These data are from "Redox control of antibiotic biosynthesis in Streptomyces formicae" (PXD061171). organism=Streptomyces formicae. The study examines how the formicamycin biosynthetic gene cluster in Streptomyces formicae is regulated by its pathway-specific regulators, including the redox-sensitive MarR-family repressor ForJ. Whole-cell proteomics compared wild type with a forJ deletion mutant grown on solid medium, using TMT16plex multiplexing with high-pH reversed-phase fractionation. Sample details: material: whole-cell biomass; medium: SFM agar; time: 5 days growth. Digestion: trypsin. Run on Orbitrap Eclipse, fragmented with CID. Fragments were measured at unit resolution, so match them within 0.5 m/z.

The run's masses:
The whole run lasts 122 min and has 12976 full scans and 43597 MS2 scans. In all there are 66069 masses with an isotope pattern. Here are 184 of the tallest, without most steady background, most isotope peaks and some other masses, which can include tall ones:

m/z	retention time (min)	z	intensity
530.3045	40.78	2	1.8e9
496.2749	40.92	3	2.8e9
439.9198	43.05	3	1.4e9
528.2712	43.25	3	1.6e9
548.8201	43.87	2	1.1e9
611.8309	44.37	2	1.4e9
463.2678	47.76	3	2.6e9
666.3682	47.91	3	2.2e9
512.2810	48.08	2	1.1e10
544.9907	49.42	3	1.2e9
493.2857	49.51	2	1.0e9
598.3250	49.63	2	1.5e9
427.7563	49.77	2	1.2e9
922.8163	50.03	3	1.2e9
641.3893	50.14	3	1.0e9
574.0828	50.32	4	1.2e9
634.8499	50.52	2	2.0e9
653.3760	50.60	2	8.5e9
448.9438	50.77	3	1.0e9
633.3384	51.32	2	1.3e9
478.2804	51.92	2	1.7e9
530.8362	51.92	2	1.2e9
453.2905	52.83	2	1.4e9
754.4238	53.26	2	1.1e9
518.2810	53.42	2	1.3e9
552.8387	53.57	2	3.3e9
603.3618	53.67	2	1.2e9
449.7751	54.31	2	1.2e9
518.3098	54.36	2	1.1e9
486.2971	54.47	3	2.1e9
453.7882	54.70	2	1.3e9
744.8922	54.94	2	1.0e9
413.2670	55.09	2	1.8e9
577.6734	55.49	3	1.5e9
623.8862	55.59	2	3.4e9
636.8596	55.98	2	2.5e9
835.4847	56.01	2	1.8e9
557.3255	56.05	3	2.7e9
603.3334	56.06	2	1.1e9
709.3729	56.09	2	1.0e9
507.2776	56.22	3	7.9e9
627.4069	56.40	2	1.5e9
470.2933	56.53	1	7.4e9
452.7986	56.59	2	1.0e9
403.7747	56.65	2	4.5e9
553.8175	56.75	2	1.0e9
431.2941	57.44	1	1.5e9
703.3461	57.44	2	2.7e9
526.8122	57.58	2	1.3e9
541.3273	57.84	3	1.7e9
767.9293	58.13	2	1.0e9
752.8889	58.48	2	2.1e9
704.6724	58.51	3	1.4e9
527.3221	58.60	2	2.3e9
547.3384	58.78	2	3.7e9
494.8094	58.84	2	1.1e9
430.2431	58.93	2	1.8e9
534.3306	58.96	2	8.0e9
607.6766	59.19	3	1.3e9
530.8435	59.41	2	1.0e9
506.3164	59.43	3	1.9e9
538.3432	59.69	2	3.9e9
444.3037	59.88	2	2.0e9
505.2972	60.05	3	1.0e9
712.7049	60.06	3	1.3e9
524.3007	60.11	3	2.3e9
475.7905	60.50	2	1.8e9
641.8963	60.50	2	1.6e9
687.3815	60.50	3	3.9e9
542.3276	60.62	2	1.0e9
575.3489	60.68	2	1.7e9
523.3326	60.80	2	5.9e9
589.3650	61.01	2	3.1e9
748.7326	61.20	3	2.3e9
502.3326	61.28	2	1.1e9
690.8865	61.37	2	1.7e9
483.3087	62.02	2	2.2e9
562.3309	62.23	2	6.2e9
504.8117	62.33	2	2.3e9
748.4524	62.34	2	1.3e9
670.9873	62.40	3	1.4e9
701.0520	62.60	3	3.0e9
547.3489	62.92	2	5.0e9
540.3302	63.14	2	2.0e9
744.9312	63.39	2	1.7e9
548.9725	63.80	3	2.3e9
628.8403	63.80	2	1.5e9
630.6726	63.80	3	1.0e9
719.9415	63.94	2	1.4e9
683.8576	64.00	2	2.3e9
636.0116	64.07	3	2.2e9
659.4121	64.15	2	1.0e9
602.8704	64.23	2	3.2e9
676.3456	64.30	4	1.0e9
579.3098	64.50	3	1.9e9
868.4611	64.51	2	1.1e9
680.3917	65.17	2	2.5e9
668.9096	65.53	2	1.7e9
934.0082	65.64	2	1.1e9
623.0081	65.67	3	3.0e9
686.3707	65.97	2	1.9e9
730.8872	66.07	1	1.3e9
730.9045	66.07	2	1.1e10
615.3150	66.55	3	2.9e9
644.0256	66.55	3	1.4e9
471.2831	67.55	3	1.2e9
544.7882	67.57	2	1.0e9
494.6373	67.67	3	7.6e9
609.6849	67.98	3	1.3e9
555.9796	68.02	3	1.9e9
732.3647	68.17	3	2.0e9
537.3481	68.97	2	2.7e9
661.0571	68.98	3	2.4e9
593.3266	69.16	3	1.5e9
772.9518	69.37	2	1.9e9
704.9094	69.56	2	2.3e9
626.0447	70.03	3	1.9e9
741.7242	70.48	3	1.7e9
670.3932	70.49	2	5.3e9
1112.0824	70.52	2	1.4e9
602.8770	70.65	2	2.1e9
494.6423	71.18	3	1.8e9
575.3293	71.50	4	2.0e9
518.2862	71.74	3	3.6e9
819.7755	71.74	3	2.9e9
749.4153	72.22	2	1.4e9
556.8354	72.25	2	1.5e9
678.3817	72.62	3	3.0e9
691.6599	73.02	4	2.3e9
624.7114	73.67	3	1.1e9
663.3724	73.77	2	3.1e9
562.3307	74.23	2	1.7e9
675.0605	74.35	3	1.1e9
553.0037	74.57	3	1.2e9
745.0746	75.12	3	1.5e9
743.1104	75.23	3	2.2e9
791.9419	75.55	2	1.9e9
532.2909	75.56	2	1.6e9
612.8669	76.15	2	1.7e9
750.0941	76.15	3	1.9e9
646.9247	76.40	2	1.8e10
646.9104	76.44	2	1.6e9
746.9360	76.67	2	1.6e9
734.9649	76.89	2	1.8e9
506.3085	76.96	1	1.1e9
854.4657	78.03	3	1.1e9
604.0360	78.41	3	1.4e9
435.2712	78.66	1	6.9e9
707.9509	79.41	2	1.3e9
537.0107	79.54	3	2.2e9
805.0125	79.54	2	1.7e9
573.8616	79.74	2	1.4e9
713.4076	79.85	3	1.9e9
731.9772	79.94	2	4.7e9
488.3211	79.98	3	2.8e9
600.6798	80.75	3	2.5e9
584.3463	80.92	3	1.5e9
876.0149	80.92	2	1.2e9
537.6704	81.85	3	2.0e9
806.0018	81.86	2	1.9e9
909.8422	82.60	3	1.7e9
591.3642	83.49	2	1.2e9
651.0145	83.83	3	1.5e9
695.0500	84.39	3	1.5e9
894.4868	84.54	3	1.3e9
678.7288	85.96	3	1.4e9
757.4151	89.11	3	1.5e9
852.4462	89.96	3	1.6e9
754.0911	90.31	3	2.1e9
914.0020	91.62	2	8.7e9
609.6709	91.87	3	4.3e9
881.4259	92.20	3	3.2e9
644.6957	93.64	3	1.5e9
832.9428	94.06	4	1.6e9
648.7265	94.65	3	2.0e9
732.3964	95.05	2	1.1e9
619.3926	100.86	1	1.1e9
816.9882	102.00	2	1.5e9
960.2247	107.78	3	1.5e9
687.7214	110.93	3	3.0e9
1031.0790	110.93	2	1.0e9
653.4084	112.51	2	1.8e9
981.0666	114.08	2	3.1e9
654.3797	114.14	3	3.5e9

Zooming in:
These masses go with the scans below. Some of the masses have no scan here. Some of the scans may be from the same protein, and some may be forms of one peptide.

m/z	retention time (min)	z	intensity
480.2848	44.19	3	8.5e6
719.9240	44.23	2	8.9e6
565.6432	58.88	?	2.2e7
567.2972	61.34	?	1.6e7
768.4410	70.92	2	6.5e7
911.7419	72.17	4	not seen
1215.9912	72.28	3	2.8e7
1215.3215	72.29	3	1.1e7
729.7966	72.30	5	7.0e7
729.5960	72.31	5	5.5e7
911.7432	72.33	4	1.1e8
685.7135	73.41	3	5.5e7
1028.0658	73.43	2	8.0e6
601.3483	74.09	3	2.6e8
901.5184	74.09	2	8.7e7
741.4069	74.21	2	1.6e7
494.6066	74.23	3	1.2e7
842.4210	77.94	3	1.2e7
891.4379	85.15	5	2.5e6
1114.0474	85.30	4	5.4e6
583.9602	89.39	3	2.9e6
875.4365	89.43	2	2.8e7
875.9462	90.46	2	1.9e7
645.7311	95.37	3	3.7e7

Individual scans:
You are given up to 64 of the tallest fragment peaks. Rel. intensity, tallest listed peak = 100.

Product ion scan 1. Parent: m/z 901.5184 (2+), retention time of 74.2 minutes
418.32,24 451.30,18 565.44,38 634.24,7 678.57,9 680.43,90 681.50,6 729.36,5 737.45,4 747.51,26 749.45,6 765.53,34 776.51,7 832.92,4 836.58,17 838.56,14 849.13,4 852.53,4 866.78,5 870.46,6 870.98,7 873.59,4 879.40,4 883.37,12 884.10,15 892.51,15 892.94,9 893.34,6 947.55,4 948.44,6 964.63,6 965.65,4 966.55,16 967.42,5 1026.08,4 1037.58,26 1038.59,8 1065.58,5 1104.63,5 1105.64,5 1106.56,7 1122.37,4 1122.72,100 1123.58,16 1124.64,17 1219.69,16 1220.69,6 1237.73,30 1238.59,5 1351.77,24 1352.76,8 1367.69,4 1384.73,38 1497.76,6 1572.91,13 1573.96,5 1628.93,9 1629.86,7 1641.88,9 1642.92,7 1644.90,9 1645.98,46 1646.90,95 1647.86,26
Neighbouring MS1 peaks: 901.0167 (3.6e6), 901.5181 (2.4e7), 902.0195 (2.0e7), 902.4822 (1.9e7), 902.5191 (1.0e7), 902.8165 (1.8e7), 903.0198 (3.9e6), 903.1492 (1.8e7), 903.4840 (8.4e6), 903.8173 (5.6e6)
Ranking: {"[TMTpro]-LFDGTQASLNK[TMTpro]": "99%"}
Source protein: Glycosyl hydrolase (KY5_7052c, A0A291QJS6)
Fragment annotation:
- y8+, 1122.72
- b3+, 680.43
- y10+, 1384.73
- y2+ or b2+, 565.44
- y4+, 765.53
- y9+ or b9+, 1237.73
- b7+, 1037.58
- y4-H2O+, 747.51
- b1+, 418.32
- b10+, 1351.77
- y1+, 451.30
- y5+, 836.58
- b8+, 1124.64
- b9-H2O+ or y9-H2O+, 1219.69
- y8+ iso1, 1123.58
- b6+, 966.55
- prec-H2O++, 892.51
- b5+, 838.56
- y3+, 678.57
- b10+ iso1, 1352.76
- b7+ iso1, 1038.59
- b8-H2O+, 1106.56
- y6+, 964.63
- b3+ iso1, 681.50
- y8-NH3+, 1105.64
- y7+, 1065.58
- y8-H2O+, 1104.63
- b6+ iso1, 967.42
- y6-NH3+, 947.55
- b4+, 737.45
- y6+ iso1, 965.65
- y10-NH3+, 1367.69

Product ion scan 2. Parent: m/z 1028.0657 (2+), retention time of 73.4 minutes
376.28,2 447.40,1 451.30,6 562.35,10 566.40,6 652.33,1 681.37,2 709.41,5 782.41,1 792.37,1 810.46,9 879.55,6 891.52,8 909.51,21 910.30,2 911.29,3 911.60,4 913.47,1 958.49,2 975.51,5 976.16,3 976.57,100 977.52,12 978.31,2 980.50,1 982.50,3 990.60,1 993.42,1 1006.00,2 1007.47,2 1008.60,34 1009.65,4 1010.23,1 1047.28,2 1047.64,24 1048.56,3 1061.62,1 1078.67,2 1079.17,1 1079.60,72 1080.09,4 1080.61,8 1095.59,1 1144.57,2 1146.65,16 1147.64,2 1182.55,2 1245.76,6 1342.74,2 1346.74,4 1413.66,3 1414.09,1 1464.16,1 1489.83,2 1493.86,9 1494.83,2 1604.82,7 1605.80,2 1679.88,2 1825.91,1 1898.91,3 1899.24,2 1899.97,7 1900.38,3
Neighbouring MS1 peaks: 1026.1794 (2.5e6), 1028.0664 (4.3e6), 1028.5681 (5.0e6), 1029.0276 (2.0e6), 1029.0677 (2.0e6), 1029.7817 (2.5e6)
Ranking: {"[TMTpro]-AADFTVVAPPTDDK[TMTpro]": "99%"}
Source protein: Glycosyl hydrolase (KY5_7052c, A0A291QJS6)
Fragment annotation:
- y6+, 976.57
- b8+, 1079.60
- b7+, 1008.60
- y7+, 1047.64
- b6+, 909.51
- y8+, 1146.65
- y6+ iso1, 977.52
- b3+, 562.35
- y11+, 1493.86
- b5+, 810.46
- b6-H2O+, 891.52
- b13+, 1604.82
- y5+, 879.55
- y1+, 451.30
- y2+, 566.40
- b4+, 709.41
- b7+ iso1, 1009.65
- y10+, 1346.74
- y7+ iso1, 1048.56
- b12+, 1489.83
- y13+, 1679.88
- y11+ iso1, 1494.83
- y6-H2O+, 958.49
- y8+ iso1, 1147.64
- b1+, 376.28
- b13+ iso1, 1605.80
- b7-H2O+, 990.60
- b8-H2O+, 1061.62

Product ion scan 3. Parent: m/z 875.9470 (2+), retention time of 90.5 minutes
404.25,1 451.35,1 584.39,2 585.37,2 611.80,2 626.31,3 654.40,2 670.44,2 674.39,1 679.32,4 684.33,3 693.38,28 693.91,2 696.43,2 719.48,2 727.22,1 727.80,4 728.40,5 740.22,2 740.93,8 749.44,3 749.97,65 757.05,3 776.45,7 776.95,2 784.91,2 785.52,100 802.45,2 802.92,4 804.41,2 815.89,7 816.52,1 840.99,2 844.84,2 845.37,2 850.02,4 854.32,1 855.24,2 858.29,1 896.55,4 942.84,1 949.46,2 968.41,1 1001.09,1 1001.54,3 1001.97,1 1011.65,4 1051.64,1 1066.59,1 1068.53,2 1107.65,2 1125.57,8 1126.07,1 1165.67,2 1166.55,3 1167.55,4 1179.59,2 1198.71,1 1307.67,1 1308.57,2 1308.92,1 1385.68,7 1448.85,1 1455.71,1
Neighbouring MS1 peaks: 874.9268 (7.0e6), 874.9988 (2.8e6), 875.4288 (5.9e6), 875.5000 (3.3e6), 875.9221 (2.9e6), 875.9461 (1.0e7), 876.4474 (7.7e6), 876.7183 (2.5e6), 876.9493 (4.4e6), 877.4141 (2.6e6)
Ranking: {"[TMTpro]-VEYSLDGGPYLAY": "90%"}
Source protein: Glycosyl hydrolase (KY5_7052c, A0A291QJS6)
Fragment annotation:
- b8+, 1125.57
- b10+, 1385.68
- b3-NH3+, 679.32
- b6+, 1011.65
- b5+, 896.55
- y5+, 626.31
- b3+, 696.43
- y7+, 740.22
- b8-H2O+, 1107.65
- b7+, 1068.53

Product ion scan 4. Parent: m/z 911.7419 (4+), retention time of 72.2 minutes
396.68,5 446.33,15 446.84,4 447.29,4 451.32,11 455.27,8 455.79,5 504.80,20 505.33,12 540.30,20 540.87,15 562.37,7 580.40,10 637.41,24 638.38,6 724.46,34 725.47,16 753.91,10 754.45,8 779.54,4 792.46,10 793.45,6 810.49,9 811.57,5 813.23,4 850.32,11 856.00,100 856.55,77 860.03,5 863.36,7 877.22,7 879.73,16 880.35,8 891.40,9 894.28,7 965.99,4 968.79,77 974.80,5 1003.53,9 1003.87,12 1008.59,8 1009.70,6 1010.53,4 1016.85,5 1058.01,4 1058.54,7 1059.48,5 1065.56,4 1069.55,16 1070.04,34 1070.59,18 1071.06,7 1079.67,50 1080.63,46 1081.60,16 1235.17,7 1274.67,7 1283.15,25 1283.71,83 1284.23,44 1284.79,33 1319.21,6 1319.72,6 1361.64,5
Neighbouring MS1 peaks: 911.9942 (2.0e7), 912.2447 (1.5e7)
Relative to scan 2, this peptide measures about 1588.82 Da heavier. Recurring here: that scan's b5+, b7+, b8+ and y1+.
Ranking: {"[TMTpro]-AADFTVVAPPTDDK[TMTpro]TPPETSATVSGEK[TMTpro]": "90%"}
Source protein: Glycosyl hydrolase (KY5_7052c, A0A291QJS6)
Fragment annotation:
- y19+++, 856.00
- b8+, 1079.67
- b15++, 1070.04
- y4+, 724.46
- y19++, 1283.15
- y3+, 637.41
- b8++, 540.30
- b7++, 504.80
- y20+++, 879.73
- y4+ iso1, 725.47
- y1+, 451.32
- y12++, 753.91
- y2+, 580.40
- b5-H2O+, 792.46
- b5+, 810.49
- b6-H2O+, 891.40
- b6++, 455.27
- b7+, 1008.59
- b5-H2O+ iso1, 793.45
- y3+ iso1, 638.38
- b7+ iso1, 1009.70
- b5+ iso1, 811.57
- y8-NH3+, 1065.56

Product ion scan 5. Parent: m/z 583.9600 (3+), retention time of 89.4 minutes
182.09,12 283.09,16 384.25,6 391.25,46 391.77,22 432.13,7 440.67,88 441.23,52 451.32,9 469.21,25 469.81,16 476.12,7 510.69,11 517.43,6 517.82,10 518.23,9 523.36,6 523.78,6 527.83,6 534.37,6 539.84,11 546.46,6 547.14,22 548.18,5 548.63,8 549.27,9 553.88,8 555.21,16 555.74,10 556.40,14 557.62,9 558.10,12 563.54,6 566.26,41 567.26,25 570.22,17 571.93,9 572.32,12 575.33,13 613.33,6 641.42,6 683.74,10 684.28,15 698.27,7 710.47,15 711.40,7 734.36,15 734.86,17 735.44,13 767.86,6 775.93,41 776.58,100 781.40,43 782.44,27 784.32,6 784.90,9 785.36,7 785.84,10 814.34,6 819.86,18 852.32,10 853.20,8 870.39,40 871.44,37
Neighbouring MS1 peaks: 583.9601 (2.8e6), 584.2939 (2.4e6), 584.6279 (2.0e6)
Ranking: {"[TMTpro]-IEYAVGDGAWTTY": "90%"}
Source protein: Glycosyl hydrolase (KY5_7052c, A0A291QJS6)
Fragment annotation:
- b4++, 391.25
- b4+, 781.40
- b12-H2O++, 775.93
- y8+, 870.39
- b4+ iso1, 782.44
- b6++, 469.21
- y4+, 570.22
- b11++, 734.86
- b8++, 555.21
- y2+, 283.09
- b10++, 684.28
- b3+, 710.47
- y1+, 182.09
- b7-H2O++, 517.82
- b12++, 784.90
- b3+ iso1, 711.40
- y6+, 698.27
- y3+, 384.25

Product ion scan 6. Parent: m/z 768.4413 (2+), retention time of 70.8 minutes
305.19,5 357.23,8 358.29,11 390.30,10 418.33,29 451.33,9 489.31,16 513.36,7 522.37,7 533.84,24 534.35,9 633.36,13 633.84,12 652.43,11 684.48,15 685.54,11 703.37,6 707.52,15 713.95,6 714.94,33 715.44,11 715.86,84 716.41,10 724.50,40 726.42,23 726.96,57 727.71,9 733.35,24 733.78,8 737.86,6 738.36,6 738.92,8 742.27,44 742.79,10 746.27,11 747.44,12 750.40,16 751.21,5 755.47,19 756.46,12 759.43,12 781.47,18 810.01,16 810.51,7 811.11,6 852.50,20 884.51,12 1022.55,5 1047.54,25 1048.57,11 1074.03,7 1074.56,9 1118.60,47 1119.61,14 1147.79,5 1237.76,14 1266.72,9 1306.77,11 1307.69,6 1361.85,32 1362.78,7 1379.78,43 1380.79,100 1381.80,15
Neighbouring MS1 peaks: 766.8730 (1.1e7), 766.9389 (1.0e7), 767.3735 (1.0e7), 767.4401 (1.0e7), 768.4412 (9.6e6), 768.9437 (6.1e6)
Ranking: {"[TMTpro]-LAYEAPVVVDR": "99%"}
Source protein: Glycosyl hydrolase (KY5_7052c, A0A291QJS6)
Fragment annotation:
- y10+, 1118.60
- b10+, 1361.85
- b1+, 418.33
- y9+, 1047.54
- b5+, 852.50
- y7+, 755.47
- b4+, 781.47
- b2+, 489.31
- y6+, 684.48
- y10+ iso1, 1119.61
- y8+, 884.51
- y7+ iso1, 756.46
- prec-H2O++, 759.43
- b3+, 652.43
- a1+, 390.30
- b10+ iso1, 1362.78
- y7-NH3+, 738.36
- b8+, 1147.79

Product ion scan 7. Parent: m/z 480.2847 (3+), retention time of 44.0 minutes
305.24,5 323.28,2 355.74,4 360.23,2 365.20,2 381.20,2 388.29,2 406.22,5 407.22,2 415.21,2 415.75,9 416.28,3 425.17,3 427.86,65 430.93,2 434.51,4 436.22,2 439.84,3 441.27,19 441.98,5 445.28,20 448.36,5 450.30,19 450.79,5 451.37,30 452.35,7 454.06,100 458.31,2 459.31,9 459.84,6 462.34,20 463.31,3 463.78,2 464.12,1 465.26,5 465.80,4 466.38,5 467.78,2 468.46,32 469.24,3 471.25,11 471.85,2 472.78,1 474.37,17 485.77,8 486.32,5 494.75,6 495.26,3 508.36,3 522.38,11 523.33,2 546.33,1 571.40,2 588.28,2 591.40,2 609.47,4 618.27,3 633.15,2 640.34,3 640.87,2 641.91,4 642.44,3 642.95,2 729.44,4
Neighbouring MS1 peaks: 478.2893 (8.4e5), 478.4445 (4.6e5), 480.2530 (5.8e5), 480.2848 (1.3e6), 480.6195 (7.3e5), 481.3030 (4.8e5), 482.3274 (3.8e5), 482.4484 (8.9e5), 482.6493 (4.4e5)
Ranking: {"[TMTpro]-TPPETSAK[TMTpro]": "99%"}
Source protein: Glycosyl hydrolase (KY5_7052c, A0A291QJS6)
Fragment annotation:
- y6++, 468.46
- y1+, 451.37
- b6-H2O++, 450.30
- prec-H2O+++, 474.37
- y2+, 522.38
- b5++, 415.75
- b6++, 459.31
- b7-H2O++, 485.77
- y1+ iso1, 452.35
- b1+, 406.22
- b4+, 729.44
- y3+, 609.47
- y2+ iso1, 523.33

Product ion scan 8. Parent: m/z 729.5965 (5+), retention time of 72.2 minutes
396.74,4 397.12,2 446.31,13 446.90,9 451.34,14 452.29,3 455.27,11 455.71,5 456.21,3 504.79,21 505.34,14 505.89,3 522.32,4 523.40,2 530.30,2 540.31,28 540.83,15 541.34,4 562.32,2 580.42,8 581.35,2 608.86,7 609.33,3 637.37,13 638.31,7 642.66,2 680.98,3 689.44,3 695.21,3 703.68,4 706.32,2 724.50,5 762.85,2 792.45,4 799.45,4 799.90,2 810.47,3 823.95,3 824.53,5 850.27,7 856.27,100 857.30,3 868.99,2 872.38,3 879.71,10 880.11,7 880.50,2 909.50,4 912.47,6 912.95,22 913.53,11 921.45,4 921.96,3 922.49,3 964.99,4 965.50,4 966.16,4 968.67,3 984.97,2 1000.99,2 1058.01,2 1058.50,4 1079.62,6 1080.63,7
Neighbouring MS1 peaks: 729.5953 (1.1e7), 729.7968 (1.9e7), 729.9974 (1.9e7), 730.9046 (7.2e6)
Same neutral mass as scan 4, at another charge and at about the same time. The peaks in common include that scan's b8+, b8++, y1+, y2+, y3+, y4+, y19+++ and y20+++.
Ranking: {"[TMTpro]-AADFTVVAPPTDDK[TMTpro]TPPETSATVSGEK[TMTpro]": "99%"}
Source protein: Glycosyl hydrolase (KY5_7052c, A0A291QJS6)
Fragment annotation:
- y19+++, 856.27
- b8++, 540.31
- y21+++, 912.95
- b7++, 504.79
- y1+, 451.34
- y3+, 637.37
- b6++, 455.27
- y20+++, 879.71
- y2+, 580.42
- y3+ iso1, 638.31
- b8+, 1079.62
- y4+, 724.50
- b5-H2O+, 792.45
- b6+, 909.50
- b5+, 810.47
- y1+ iso1, 452.29
- y2+ iso1, 581.35

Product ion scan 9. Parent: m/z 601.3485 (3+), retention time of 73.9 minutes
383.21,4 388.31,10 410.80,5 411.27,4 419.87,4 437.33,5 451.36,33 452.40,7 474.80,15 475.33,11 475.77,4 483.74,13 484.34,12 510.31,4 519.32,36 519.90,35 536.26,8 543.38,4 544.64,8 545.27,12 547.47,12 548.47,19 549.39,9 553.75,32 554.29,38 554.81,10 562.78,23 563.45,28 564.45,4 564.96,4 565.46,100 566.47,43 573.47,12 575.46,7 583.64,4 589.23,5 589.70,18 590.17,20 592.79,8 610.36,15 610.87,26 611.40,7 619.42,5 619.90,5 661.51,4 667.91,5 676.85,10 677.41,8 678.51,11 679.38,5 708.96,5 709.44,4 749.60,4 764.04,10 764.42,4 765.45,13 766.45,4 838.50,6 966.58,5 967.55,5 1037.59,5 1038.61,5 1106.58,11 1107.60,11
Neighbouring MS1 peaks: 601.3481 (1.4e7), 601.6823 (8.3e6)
The same neutral mass as scan 1, at another charge and at about the same time. Recurring here: scan 1's b5+, b6+, b7+, y1+, y3+ and y4+.
Ranking: {"[TMTpro]-LFDGTQASLNK[TMTpro]": "99%"}
Source protein: Glycosyl hydrolase (KY5_7052c, A0A291QJS6)
Fragment annotation:
- y2+ or b2+, 565.46
- b7++, 519.32
- y1+, 451.36
- b8-H2O++, 553.75
- b8++, 562.78
- b9-H2O++ or y9-H2O++, 610.36
- b6++, 483.74
- y4+, 765.45
- b2-H2O+ or y2-H2O+, 547.47
- y3+, 678.51
- b8-NH3+, 1107.60
- b8-H2O+, 1106.58
- b10++, 676.85
- y1+ iso1, 452.40
- b5+, 838.50
- b6+, 966.58
- b7+, 1037.59
- y3+ iso1, 679.38
- y4+ iso1, 766.45
- y3-NH3+, 661.51
- a4+, 709.44
- b5++, 419.87
- b7-H2O++, 510.31

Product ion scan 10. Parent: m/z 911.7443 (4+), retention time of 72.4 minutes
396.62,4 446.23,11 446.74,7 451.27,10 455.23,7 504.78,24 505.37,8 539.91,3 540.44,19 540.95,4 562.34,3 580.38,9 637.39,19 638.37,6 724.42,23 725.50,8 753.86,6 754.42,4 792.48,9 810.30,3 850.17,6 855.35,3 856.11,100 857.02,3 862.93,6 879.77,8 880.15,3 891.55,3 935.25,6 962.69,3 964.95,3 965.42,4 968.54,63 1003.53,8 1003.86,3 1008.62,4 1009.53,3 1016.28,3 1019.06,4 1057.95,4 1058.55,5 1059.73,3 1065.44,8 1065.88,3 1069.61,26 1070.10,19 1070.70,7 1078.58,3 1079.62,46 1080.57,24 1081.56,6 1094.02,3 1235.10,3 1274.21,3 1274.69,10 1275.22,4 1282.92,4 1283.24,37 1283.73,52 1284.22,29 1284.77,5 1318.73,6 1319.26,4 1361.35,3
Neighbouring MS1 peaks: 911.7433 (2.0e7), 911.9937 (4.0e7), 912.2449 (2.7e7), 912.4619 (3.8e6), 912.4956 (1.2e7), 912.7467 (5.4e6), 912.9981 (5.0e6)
The same neutral mass as scan 8, at another charge and at about the same time. Recurring here: that scan's b7++, b8+, b8++, y1+, y2+, y3+, y4+ and y19+++.
Ranking: {"[TMTpro]-AADFTVVAPPTDDK[TMTpro]TPPETSATVSGEK[TMTpro]": "99%"}
Source protein: Glycosyl hydrolase (KY5_7052c, A0A291QJS6)
Fragment annotation:
- y19+++, 856.11
- b8+, 1079.62
- y19++, 1283.24
- b7++, 504.78
- b8+ iso1, 1080.57
- y4+, 724.42
- b8++, 540.44
- y3+, 637.39
- y1+, 451.27
- y2+, 580.38
- b5-H2O+, 792.48
- y4+ iso1, 725.50
- y12++, 753.86
- y20++, 1318.73
- y3+ iso1, 638.37
- b7+, 1008.62
- b14++, 1019.06
- b6-H2O+, 891.55
- b7+ iso1, 1009.53

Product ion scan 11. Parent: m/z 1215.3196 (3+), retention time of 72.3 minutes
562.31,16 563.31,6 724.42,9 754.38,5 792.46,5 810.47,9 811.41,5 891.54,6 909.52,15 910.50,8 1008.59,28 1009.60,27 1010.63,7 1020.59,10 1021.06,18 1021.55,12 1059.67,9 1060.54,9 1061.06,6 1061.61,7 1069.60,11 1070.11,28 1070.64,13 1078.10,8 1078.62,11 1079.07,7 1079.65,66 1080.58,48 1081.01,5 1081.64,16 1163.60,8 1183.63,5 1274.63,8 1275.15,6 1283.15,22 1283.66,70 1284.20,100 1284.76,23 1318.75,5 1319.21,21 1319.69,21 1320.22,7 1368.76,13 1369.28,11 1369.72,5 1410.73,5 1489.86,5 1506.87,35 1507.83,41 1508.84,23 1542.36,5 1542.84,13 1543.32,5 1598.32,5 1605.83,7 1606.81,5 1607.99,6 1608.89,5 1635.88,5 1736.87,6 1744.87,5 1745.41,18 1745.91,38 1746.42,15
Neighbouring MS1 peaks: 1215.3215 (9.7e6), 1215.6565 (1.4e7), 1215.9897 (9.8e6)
Same neutral mass as scan 4, in a different charge state and at about the same time. Recurring here: that scan's b5+, b7+, b8+ and y4+.
Ranking: {"[TMTpro]-AADFTVVAPPTDDK[TMTpro]TPPETSATVSGEK[TMTpro]": "90%"}
Source protein: Glycosyl hydrolase (KY5_7052c, A0A291QJS6)
Fragment annotation:
- y19++, 1283.66
- b8+, 1079.65
- b8+ iso1, 1080.58
- y12+ iso1, 1507.83
- y12+, 1506.87
- b7+, 1008.59
- y14++, 1021.06
- b3+, 562.31
- b6+, 909.52
- b5+, 810.47
- y4+, 724.42
- b15-H2O++ or y25-H2O+++, 1060.54
- y15++, 1078.10
- b6+ iso1, 910.50
- b6-H2O+, 891.54
- y13+, 1607.99
- y20++, 1318.75
- b5+ iso1, 811.41
- y9+, 1183.63
- y13+ iso1, 1608.89
- b5-H2O+, 792.46

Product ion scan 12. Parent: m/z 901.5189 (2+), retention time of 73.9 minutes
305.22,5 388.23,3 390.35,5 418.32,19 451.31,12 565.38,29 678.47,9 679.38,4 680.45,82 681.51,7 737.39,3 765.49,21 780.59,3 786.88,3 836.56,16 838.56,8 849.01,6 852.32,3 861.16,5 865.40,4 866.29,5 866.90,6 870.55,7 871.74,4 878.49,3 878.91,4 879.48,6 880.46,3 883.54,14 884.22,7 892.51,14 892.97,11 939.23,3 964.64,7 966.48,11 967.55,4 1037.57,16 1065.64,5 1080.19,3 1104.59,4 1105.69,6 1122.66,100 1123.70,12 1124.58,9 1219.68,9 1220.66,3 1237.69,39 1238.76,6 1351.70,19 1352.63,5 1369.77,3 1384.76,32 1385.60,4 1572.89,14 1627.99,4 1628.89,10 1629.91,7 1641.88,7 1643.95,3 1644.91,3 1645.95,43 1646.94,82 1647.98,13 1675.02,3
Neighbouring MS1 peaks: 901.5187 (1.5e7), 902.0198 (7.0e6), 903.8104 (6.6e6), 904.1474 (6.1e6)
Same neutral mass as scan 9, at another charge and at about the same time. The peaks in common include scan 9's b5+, b6+, b7+, y1+, y3+ and y4+.
Ranking: {"[TMTpro]-LFDGTQASLNK[TMTpro]": "99%"}
Source protein: Glycosyl hydrolase (KY5_7052c, A0A291QJS6)
Fragment annotation:
- y8+, 1122.66
- b3+, 680.45
- y9+, 1237.69
- y10+, 1384.76
- y2+ or b2+, 565.38
- y4+, 765.49
- b1+, 418.32
- b10+, 1351.70
- b7+, 1037.57
- y5+, 836.56
- prec-H2O++, 892.51
- y1+, 451.31
- y8+ iso1, 1123.70
- b6+, 966.48
- y3+, 678.47
- b9-H2O+ or y9-H2O+, 1219.68
- b5+, 838.56
- y6+, 964.64
- b3+ iso1, 681.51
- y8-NH3+, 1105.69
- y9+ iso1, 1238.76
- y7+, 1065.64
- a1+, 390.35
- b10+ iso1, 1352.63
- y3+ iso1, 679.38
- y8-H2O+, 1104.59
- y10+ iso1, 1385.60
- b6+ iso1, 967.55
- b4+, 737.39

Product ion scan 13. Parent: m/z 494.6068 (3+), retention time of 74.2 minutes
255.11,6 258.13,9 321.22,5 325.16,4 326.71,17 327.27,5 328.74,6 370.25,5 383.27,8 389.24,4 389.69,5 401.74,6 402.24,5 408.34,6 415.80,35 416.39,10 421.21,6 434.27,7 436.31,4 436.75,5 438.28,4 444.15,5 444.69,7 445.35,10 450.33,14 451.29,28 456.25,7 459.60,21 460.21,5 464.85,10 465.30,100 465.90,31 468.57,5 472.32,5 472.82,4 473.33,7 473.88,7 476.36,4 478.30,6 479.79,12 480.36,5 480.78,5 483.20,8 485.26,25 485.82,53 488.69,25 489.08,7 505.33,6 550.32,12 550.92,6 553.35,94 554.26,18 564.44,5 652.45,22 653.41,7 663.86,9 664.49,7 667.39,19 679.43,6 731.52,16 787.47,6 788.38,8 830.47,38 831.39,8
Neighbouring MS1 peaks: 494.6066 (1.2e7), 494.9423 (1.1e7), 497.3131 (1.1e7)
Ranking: {"[TMTpro]-FASGYVGLQVH": "99%"}
Source protein: Glycosyl hydrolase (KY5_7052c, A0A291QJS6)
Fragment annotation:
- b6++, 465.30
- y5+, 553.35
- b5+, 830.47
- b5++, 415.80
- prec-H2O+++, 488.69
- y6+, 652.45
- b4+, 667.39
- y5+ iso1, 554.26
- y6++, 326.71
- b8++, 550.32
- b10++, 663.86
- b5+ iso1, 831.39
- y3+, 383.27
- y6+ iso1, 653.41
- b2-H2O+, 505.33
- y2+, 255.11
- y7++, 408.34
- y9++, 480.36
- y8++, 436.75

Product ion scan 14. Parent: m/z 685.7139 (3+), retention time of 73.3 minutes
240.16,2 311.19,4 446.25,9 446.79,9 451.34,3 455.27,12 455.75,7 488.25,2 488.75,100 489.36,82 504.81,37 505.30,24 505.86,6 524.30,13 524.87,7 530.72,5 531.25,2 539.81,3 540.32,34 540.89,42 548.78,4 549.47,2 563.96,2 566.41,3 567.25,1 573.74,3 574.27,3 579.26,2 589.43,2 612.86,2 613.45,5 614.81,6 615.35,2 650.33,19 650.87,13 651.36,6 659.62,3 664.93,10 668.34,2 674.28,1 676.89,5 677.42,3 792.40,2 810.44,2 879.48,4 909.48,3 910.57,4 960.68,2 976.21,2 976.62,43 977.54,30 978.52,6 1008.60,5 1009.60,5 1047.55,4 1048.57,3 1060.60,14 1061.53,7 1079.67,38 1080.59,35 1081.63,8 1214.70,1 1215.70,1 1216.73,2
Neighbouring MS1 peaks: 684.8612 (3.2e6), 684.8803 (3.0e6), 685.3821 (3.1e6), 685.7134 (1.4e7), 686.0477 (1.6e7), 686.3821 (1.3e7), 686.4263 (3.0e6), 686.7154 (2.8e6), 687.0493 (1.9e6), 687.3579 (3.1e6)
The same neutral mass as scan 2, in a different charge state and at about the same time. The peaks in common include scan 2's b6+, b7+, b8+, y1+, y2+, y5+, y6+ and y7+.
Ranking: {"[TMTpro]-AADFTVVAPPTDDK[TMTpro]": "99%"}
Source protein: Glycosyl hydrolase (KY5_7052c, A0A291QJS6)
Fragment annotation:
- y6++, 488.75
- y6+, 976.62
- b8+, 1079.67
- b7++, 504.81
- b8++, 540.32
- y6+ iso1, 977.54
- y7++, 524.30
- b6++, 455.27
- y10-H2O++, 664.93
- b7+, 1008.60
- y5+, 879.48
- y7+, 1047.55
- y1+, 451.34
- b6+, 909.48
- y8++, 573.74
- y2+, 566.41
- y7+ iso1, 1048.57
- b5+, 810.44

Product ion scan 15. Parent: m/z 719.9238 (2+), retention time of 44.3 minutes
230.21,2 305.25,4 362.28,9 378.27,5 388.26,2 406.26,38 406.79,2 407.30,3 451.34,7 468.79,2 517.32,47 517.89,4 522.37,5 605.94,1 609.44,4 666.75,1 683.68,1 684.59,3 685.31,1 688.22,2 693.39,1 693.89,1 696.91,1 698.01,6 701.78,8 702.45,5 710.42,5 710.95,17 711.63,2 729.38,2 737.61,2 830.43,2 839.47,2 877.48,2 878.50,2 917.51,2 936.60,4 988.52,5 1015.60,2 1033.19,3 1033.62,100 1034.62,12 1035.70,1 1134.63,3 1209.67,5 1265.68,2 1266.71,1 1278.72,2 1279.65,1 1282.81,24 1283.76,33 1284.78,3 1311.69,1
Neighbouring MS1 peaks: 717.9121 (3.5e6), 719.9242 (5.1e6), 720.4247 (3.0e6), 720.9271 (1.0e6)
The same neutral mass as scan 7, in a different charge state and at about the same time. The peaks in common include that scan's b1+, b4+, y1+, y2+ and y3+.
Ranking: {"[TMTpro]-TPPETSAK[TMTpro]": "99%"}
Source protein: Glycosyl hydrolase (KY5_7052c, A0A291QJS6)
Fragment annotation:
- y7+, 1033.62
- y7++, 517.32
- b1+, 406.26
- prec-H2O++, 710.95
- y7+ iso1, 1034.62
- y1+, 451.34
- y4+, 710.42
- b7+, 988.52
- y2+, 522.37
- a1+, 378.27
- y6+, 936.60
- y3+, 609.44
- y7-H2O+, 1015.60
- b5+, 830.43
- b4+, 729.38
- b6+, 917.51

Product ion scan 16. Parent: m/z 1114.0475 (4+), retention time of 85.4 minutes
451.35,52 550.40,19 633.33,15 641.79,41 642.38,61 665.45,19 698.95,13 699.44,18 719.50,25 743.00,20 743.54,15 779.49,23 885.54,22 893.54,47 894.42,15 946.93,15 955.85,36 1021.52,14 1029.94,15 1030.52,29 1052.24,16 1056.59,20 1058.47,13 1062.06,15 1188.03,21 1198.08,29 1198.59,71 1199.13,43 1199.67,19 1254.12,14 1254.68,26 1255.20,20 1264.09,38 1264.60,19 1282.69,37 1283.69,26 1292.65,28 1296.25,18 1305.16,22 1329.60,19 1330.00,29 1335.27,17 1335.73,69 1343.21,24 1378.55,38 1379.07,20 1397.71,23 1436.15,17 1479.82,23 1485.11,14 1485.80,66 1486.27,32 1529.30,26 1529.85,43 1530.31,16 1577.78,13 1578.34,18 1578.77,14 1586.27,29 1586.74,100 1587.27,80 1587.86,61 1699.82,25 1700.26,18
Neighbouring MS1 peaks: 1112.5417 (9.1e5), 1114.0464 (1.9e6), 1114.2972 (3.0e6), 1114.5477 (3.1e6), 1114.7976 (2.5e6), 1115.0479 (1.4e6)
Ranking: {"[TMTpro]-TTIVFENSEATGNTTGMPHTLTFDVSDPEYNNDVK[TMTpro]": "90%"}
Source protein: Glycosyl hydrolase (KY5_7052c, A0A291QJS6)
Fragment annotation:
- b27++, 1586.74
- y1+, 451.35
- y5+, 893.54
- y8++, 641.79
- b23++, 1378.55
- y19++, 1264.09
- y8+, 1282.69
- y18++ or b20++, 1198.08
- y8+ iso1, 1283.69
- b4+, 719.50
- y4+, 779.49
- b11-H2O+, 1479.82
- y9+, 1397.71
- y6+, 1056.59
- y10++, 743.00
- y8-H2O+, 1264.60
- y3+, 665.45
- y2+, 550.40
- b24++, 1436.15
- y5+ iso1, 894.42
- b17++, 1029.94
- b21++, 1254.12
- b25++, 1485.11

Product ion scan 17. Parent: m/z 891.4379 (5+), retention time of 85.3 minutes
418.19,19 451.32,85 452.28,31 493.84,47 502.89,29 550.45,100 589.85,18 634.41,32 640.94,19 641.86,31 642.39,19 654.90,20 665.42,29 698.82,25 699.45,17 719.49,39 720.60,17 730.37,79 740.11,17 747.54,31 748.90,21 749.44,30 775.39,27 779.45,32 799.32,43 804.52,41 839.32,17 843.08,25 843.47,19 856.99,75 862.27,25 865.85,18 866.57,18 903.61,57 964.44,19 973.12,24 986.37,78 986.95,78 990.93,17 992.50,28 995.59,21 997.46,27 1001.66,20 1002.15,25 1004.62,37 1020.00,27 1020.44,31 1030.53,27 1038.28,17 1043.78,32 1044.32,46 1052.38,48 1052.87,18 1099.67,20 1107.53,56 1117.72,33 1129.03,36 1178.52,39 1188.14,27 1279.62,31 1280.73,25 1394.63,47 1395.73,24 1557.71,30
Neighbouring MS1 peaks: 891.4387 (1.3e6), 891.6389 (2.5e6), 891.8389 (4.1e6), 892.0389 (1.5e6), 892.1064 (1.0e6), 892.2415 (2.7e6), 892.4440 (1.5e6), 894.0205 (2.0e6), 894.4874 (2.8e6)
Same neutral mass as scan 16, at another charge and at about the same time. Shared peaks include scan 16's b4+, y1+, y2+, y3+, y4+ and y8++.
Ranking: {"[TMTpro]-TTIVFENSEATGNTTGMPHTLTFDVSDPEYNNDVK[TMTpro]": "90%"}
Source protein: Glycosyl hydrolase (KY5_7052c, A0A291QJS6)
Fragment annotation:
- y2+, 550.45
- y1+, 451.32
- y24+++, 986.37
- y18+++, 799.32
- b4+, 719.49
- y26+++, 1043.78
- y4+, 779.45
- y1+ iso1, 452.28
- y8++, 641.86
- y3+, 665.42
- y25+++, 1020.00
- y19+++, 843.08
- b6+, 995.59
- b5+, 866.57
- b4+ iso1, 720.60

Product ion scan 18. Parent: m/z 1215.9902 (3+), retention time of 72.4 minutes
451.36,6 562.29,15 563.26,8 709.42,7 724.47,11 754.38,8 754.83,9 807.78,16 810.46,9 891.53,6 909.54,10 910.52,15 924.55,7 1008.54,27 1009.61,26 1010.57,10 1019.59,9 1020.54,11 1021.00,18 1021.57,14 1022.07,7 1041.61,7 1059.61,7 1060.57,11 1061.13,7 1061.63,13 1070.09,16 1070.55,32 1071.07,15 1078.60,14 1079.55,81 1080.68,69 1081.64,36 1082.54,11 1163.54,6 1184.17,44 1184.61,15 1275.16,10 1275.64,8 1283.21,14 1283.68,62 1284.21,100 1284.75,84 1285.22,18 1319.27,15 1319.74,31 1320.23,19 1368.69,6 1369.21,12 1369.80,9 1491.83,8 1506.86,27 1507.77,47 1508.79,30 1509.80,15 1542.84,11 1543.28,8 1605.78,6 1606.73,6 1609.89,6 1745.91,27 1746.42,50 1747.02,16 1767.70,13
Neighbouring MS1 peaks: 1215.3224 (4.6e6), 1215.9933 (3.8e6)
Ranking: {"[TMTpro]-AADFTVVAPPTDDK[TMTpro]TPPETSATVSGEK[TMTpro] picked at isotope +2": "90%"}
Source protein: Glycosyl hydrolase (KY5_7052c, A0A291QJS6)
Fragment annotation:
- b8+, 1079.55
- b8+ iso1, 1080.68
- y19++, 1283.68
- y12+, 1506.86
- b7+, 1008.54
- y14++, 1021.00
- b3+, 562.29
- b8-H2O+, 1061.63
- b15-H2O++ or y25-H2O+++, 1060.57
- y4+, 724.47
- b6+, 909.54
- b5+, 810.46
- b4+, 709.42
- y6+, 924.55
- b6-H2O+, 891.53
- y1+, 451.36
- y21++, 1368.69

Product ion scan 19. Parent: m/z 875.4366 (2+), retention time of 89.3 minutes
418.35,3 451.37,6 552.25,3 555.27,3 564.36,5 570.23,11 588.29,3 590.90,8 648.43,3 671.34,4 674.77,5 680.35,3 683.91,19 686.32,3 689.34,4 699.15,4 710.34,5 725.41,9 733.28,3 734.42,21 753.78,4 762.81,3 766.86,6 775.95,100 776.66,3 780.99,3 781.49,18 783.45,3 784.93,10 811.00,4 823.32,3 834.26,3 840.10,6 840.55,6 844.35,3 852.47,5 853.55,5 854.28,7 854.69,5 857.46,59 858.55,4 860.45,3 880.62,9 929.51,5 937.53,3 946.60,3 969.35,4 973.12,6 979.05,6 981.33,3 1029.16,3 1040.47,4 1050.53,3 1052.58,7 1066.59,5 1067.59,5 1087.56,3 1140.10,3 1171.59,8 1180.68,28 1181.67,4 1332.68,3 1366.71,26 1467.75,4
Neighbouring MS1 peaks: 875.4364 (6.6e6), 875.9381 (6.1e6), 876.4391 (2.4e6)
The same neutral mass as scan 5, at another charge and at about the same time. The peaks in common include scan 5's b3+, b4+ and y4+.
Ranking: {"[TMTpro]-IEYAVGDGAWTTY": "99%"}
Source protein: Glycosyl hydrolase (KY5_7052c, A0A291QJS6)
Fragment annotation:
- b9+, 1180.68
- b10+, 1366.71
- b4+, 781.49
- y4+, 570.23
- b5+, 880.62
- b7+, 1052.58
- b3+, 710.34
- y10+, 1040.47
- b9+ iso1, 1181.67
- b11+, 1467.75
- y9+, 969.35
- y12+, 1332.68
- y4-H2O+, 552.25
- b1+, 418.35
- b6+, 937.53
- y6-H2O+, 680.35

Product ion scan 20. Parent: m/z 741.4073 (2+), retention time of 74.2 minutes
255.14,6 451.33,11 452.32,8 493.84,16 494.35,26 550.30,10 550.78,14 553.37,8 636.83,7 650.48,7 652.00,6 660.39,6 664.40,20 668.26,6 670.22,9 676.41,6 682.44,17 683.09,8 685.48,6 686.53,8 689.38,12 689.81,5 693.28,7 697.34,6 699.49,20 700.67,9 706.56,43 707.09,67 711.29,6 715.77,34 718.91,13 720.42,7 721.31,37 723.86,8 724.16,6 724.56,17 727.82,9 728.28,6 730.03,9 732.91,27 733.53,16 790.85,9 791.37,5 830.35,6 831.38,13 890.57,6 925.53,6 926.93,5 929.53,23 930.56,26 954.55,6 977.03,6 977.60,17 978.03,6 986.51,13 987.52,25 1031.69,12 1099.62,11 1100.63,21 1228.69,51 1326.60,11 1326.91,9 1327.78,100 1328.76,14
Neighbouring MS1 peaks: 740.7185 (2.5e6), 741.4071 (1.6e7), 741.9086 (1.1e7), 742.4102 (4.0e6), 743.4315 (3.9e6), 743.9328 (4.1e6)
The same neutral mass as scan 13, at another charge and at about the same time. Shared peaks include scan 13's b5+, y2+ and y5+.
Ranking: {"[TMTpro]-FASGYVGLQVH": "80%"}
Source protein: Glycosyl hydrolase (KY5_7052c, A0A291QJS6), if the peptide is right
Fragment annotation:
- b6+, 929.53
- b7+, 986.51
- b8+, 1099.62
- b10+, 1326.60
- y5+, 553.37
- b5+, 830.35
- y2+, 255.14

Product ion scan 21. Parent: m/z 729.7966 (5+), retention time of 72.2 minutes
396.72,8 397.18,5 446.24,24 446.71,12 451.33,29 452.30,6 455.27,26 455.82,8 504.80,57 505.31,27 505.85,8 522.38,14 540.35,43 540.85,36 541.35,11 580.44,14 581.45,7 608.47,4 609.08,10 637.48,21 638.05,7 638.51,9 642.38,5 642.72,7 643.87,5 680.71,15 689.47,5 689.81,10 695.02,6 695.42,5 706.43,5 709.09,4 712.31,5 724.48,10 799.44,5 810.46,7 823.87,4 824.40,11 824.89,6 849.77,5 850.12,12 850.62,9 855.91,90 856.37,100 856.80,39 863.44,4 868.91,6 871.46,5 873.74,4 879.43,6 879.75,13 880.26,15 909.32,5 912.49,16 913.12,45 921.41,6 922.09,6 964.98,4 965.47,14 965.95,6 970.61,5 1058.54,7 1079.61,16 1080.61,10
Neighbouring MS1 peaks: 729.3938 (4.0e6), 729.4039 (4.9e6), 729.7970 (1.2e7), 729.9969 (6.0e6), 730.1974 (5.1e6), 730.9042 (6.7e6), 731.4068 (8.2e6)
Ranking: {"[TMTpro]-AADFTVVAPPTDDK[TMTpro]TPPETSATVSGEK[TMTpro] picked at isotope +1": "90%"}
Source protein: Glycosyl hydrolase (KY5_7052c, A0A291QJS6)
Fragment annotation:
- y19+++, 855.91
- b7++, 504.80
- b8++, 540.35
- y1+, 451.33
- b6++, 455.27
- y3+, 637.48
- b8+, 1079.61
- y2+, 580.44
- y20+++, 879.75
- y4+, 724.48
- b8+ iso1, 1080.61
- b5+, 810.46
- y1+ iso1, 452.30
- y4-H2O+, 706.43

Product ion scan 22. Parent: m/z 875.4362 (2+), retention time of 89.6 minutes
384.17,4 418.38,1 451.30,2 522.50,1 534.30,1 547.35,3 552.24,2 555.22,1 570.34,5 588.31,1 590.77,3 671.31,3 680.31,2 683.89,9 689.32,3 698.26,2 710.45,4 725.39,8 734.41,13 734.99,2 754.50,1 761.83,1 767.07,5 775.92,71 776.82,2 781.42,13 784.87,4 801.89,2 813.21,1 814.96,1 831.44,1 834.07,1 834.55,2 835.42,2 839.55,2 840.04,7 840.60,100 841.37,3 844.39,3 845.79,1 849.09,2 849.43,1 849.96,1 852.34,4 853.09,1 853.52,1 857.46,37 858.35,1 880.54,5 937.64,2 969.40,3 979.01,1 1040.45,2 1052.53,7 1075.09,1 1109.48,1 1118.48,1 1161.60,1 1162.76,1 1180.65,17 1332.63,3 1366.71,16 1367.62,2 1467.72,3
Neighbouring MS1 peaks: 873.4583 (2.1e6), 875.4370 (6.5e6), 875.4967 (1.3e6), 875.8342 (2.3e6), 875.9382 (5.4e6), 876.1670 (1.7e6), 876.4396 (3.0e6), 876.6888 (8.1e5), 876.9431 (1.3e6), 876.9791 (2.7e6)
The same neutral mass as scan 5, in a different charge state and at about the same time. Shared peaks include that scan's b3+, b4+, y3+, y4+ and y6+.
Ranking: {"[TMTpro]-IEYAVGDGAWTTY": "99%"}
Source protein: Glycosyl hydrolase (KY5_7052c, A0A291QJS6)
Fragment annotation:
- b9+, 1180.65
- b10+, 1366.71
- b4+, 781.42
- b7+, 1052.53
- b5+, 880.54
- y4+, 570.34
- y8-H2O+, 852.34
- b3+, 710.45
- y3+, 384.17
- y9+, 969.40
- y12+, 1332.63
- b11+, 1467.72
- b2+, 547.35
- b10+ iso1, 1367.62
- y4-H2O+, 552.24
- y10+, 1040.45
- y6+, 698.26

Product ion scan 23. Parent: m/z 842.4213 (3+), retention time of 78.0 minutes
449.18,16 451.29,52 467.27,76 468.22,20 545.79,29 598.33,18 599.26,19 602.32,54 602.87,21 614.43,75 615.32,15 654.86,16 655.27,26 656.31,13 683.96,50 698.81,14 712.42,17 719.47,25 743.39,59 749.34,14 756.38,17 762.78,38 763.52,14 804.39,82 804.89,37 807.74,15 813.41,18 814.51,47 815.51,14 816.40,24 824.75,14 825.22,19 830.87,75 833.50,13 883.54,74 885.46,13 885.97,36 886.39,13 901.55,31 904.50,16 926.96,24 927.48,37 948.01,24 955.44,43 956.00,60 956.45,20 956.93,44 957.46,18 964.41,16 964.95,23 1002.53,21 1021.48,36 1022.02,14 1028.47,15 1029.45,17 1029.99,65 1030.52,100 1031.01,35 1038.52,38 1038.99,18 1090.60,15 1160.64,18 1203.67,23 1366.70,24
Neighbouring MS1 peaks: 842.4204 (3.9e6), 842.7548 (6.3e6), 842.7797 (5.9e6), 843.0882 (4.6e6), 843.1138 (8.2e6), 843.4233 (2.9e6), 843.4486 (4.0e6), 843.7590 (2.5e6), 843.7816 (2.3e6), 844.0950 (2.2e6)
Ranking: {"[TMTpro]-TTIVFENSEATGNTTGMPHTL": "90%"}
Source protein: Glycosyl hydrolase (KY5_7052c, A0A291QJS6)
Fragment annotation:
- y4+, 467.27
- b17++, 1029.99
- b16-H2O++, 955.44
- y6+, 655.27
- b4+, 719.47
- b15-H2O++, 926.96
- b16++, 964.95
- y4+ iso1, 468.22
- y5+, 598.33
- y7+, 756.38
- y4-H2O+, 449.18
- y10+, 1028.47
- b11++, 749.34
- b10++, 698.81
- y6+ iso1, 656.31
- b14++, 885.46

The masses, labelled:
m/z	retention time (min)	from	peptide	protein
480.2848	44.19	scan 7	[TMTpro]-TPPETSAK[TMTpro]	Glycosyl hydrolase (A0A291QJS6)
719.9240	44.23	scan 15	[TMTpro]-TPPETSAK[TMTpro]	Glycosyl hydrolase (A0A291QJS6)
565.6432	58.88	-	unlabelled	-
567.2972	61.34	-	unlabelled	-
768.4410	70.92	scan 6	[TMTpro]-LAYEAPVVVDR	Glycosyl hydrolase (A0A291QJS6)
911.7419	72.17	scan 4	[TMTpro]-AADFTVVAPPTDDK[TMTpro]TPPETSATVSGEK[TMTpro]	Glycosyl hydrolase (A0A291QJS6)
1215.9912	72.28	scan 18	[TMTpro]-AADFTVVAPPTDDK[TMTpro]TPPETSATVSGEK[TMTpro] picked at isotope +2	Glycosyl hydrolase (A0A291QJS6)
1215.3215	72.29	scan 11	[TMTpro]-AADFTVVAPPTDDK[TMTpro]TPPETSATVSGEK[TMTpro]	Glycosyl hydrolase (A0A291QJS6)
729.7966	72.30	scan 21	[TMTpro]-AADFTVVAPPTDDK[TMTpro]TPPETSATVSGEK[TMTpro] picked at isotope +1	Glycosyl hydrolase (A0A291QJS6)
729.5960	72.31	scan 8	[TMTpro]-AADFTVVAPPTDDK[TMTpro]TPPETSATVSGEK[TMTpro]	Glycosyl hydrolase (A0A291QJS6)
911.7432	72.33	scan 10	[TMTpro]-AADFTVVAPPTDDK[TMTpro]TPPETSATVSGEK[TMTpro]	Glycosyl hydrolase (A0A291QJS6)
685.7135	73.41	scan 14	[TMTpro]-AADFTVVAPPTDDK[TMTpro]	Glycosyl hydrolase (A0A291QJS6)
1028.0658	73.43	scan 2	[TMTpro]-AADFTVVAPPTDDK[TMTpro]	Glycosyl hydrolase (A0A291QJS6)
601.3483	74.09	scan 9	[TMTpro]-LFDGTQASLNK[TMTpro]	Glycosyl hydrolase (A0A291QJS6)
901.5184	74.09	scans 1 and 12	[TMTpro]-LFDGTQASLNK[TMTpro]	Glycosyl hydrolase (A0A291QJS6)
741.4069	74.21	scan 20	[TMTpro]-FASGYVGLQVH (uncertain)	Glycosyl hydrolase (A0A291QJS6), if the peptide is right
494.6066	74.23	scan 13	[TMTpro]-FASGYVGLQVH	Glycosyl hydrolase (A0A291QJS6)
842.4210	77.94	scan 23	[TMTpro]-TTIVFENSEATGNTTGMPHTL	Glycosyl hydrolase (A0A291QJS6)
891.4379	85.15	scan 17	[TMTpro]-TTIVFENSEATGNTTGMPHTLTFDVSDPEYNNDVK[TMTpro]	Glycosyl hydrolase (A0A291QJS6)
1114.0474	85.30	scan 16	[TMTpro]-TTIVFENSEATGNTTGMPHTLTFDVSDPEYNNDVK[TMTpro]	Glycosyl hydrolase (A0A291QJS6)
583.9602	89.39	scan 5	[TMTpro]-IEYAVGDGAWTTY	Glycosyl hydrolase (A0A291QJS6)
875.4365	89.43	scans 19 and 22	[TMTpro]-IEYAVGDGAWTTY	Glycosyl hydrolase (A0A291QJS6)
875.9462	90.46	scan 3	[TMTpro]-VEYSLDGGPYLAY	Glycosyl hydrolase (A0A291QJS6)
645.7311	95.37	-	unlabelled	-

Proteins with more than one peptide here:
- Scans 1, 2, 3, 4, 5, 6, 7, 8, 9, 10, 11, 12, 13, 14, 15, 16, 17, 18, 19, 21, 22 and 23: 10 peptides of Glycosyl hydrolase (KY5_7052c, A0A291QJS6). These scans cover residues 70-104, 238-264, 290-302, 346-353, 384-404, 533-543 and 711-721 of its 737 residues. Scan 20 may belong here too.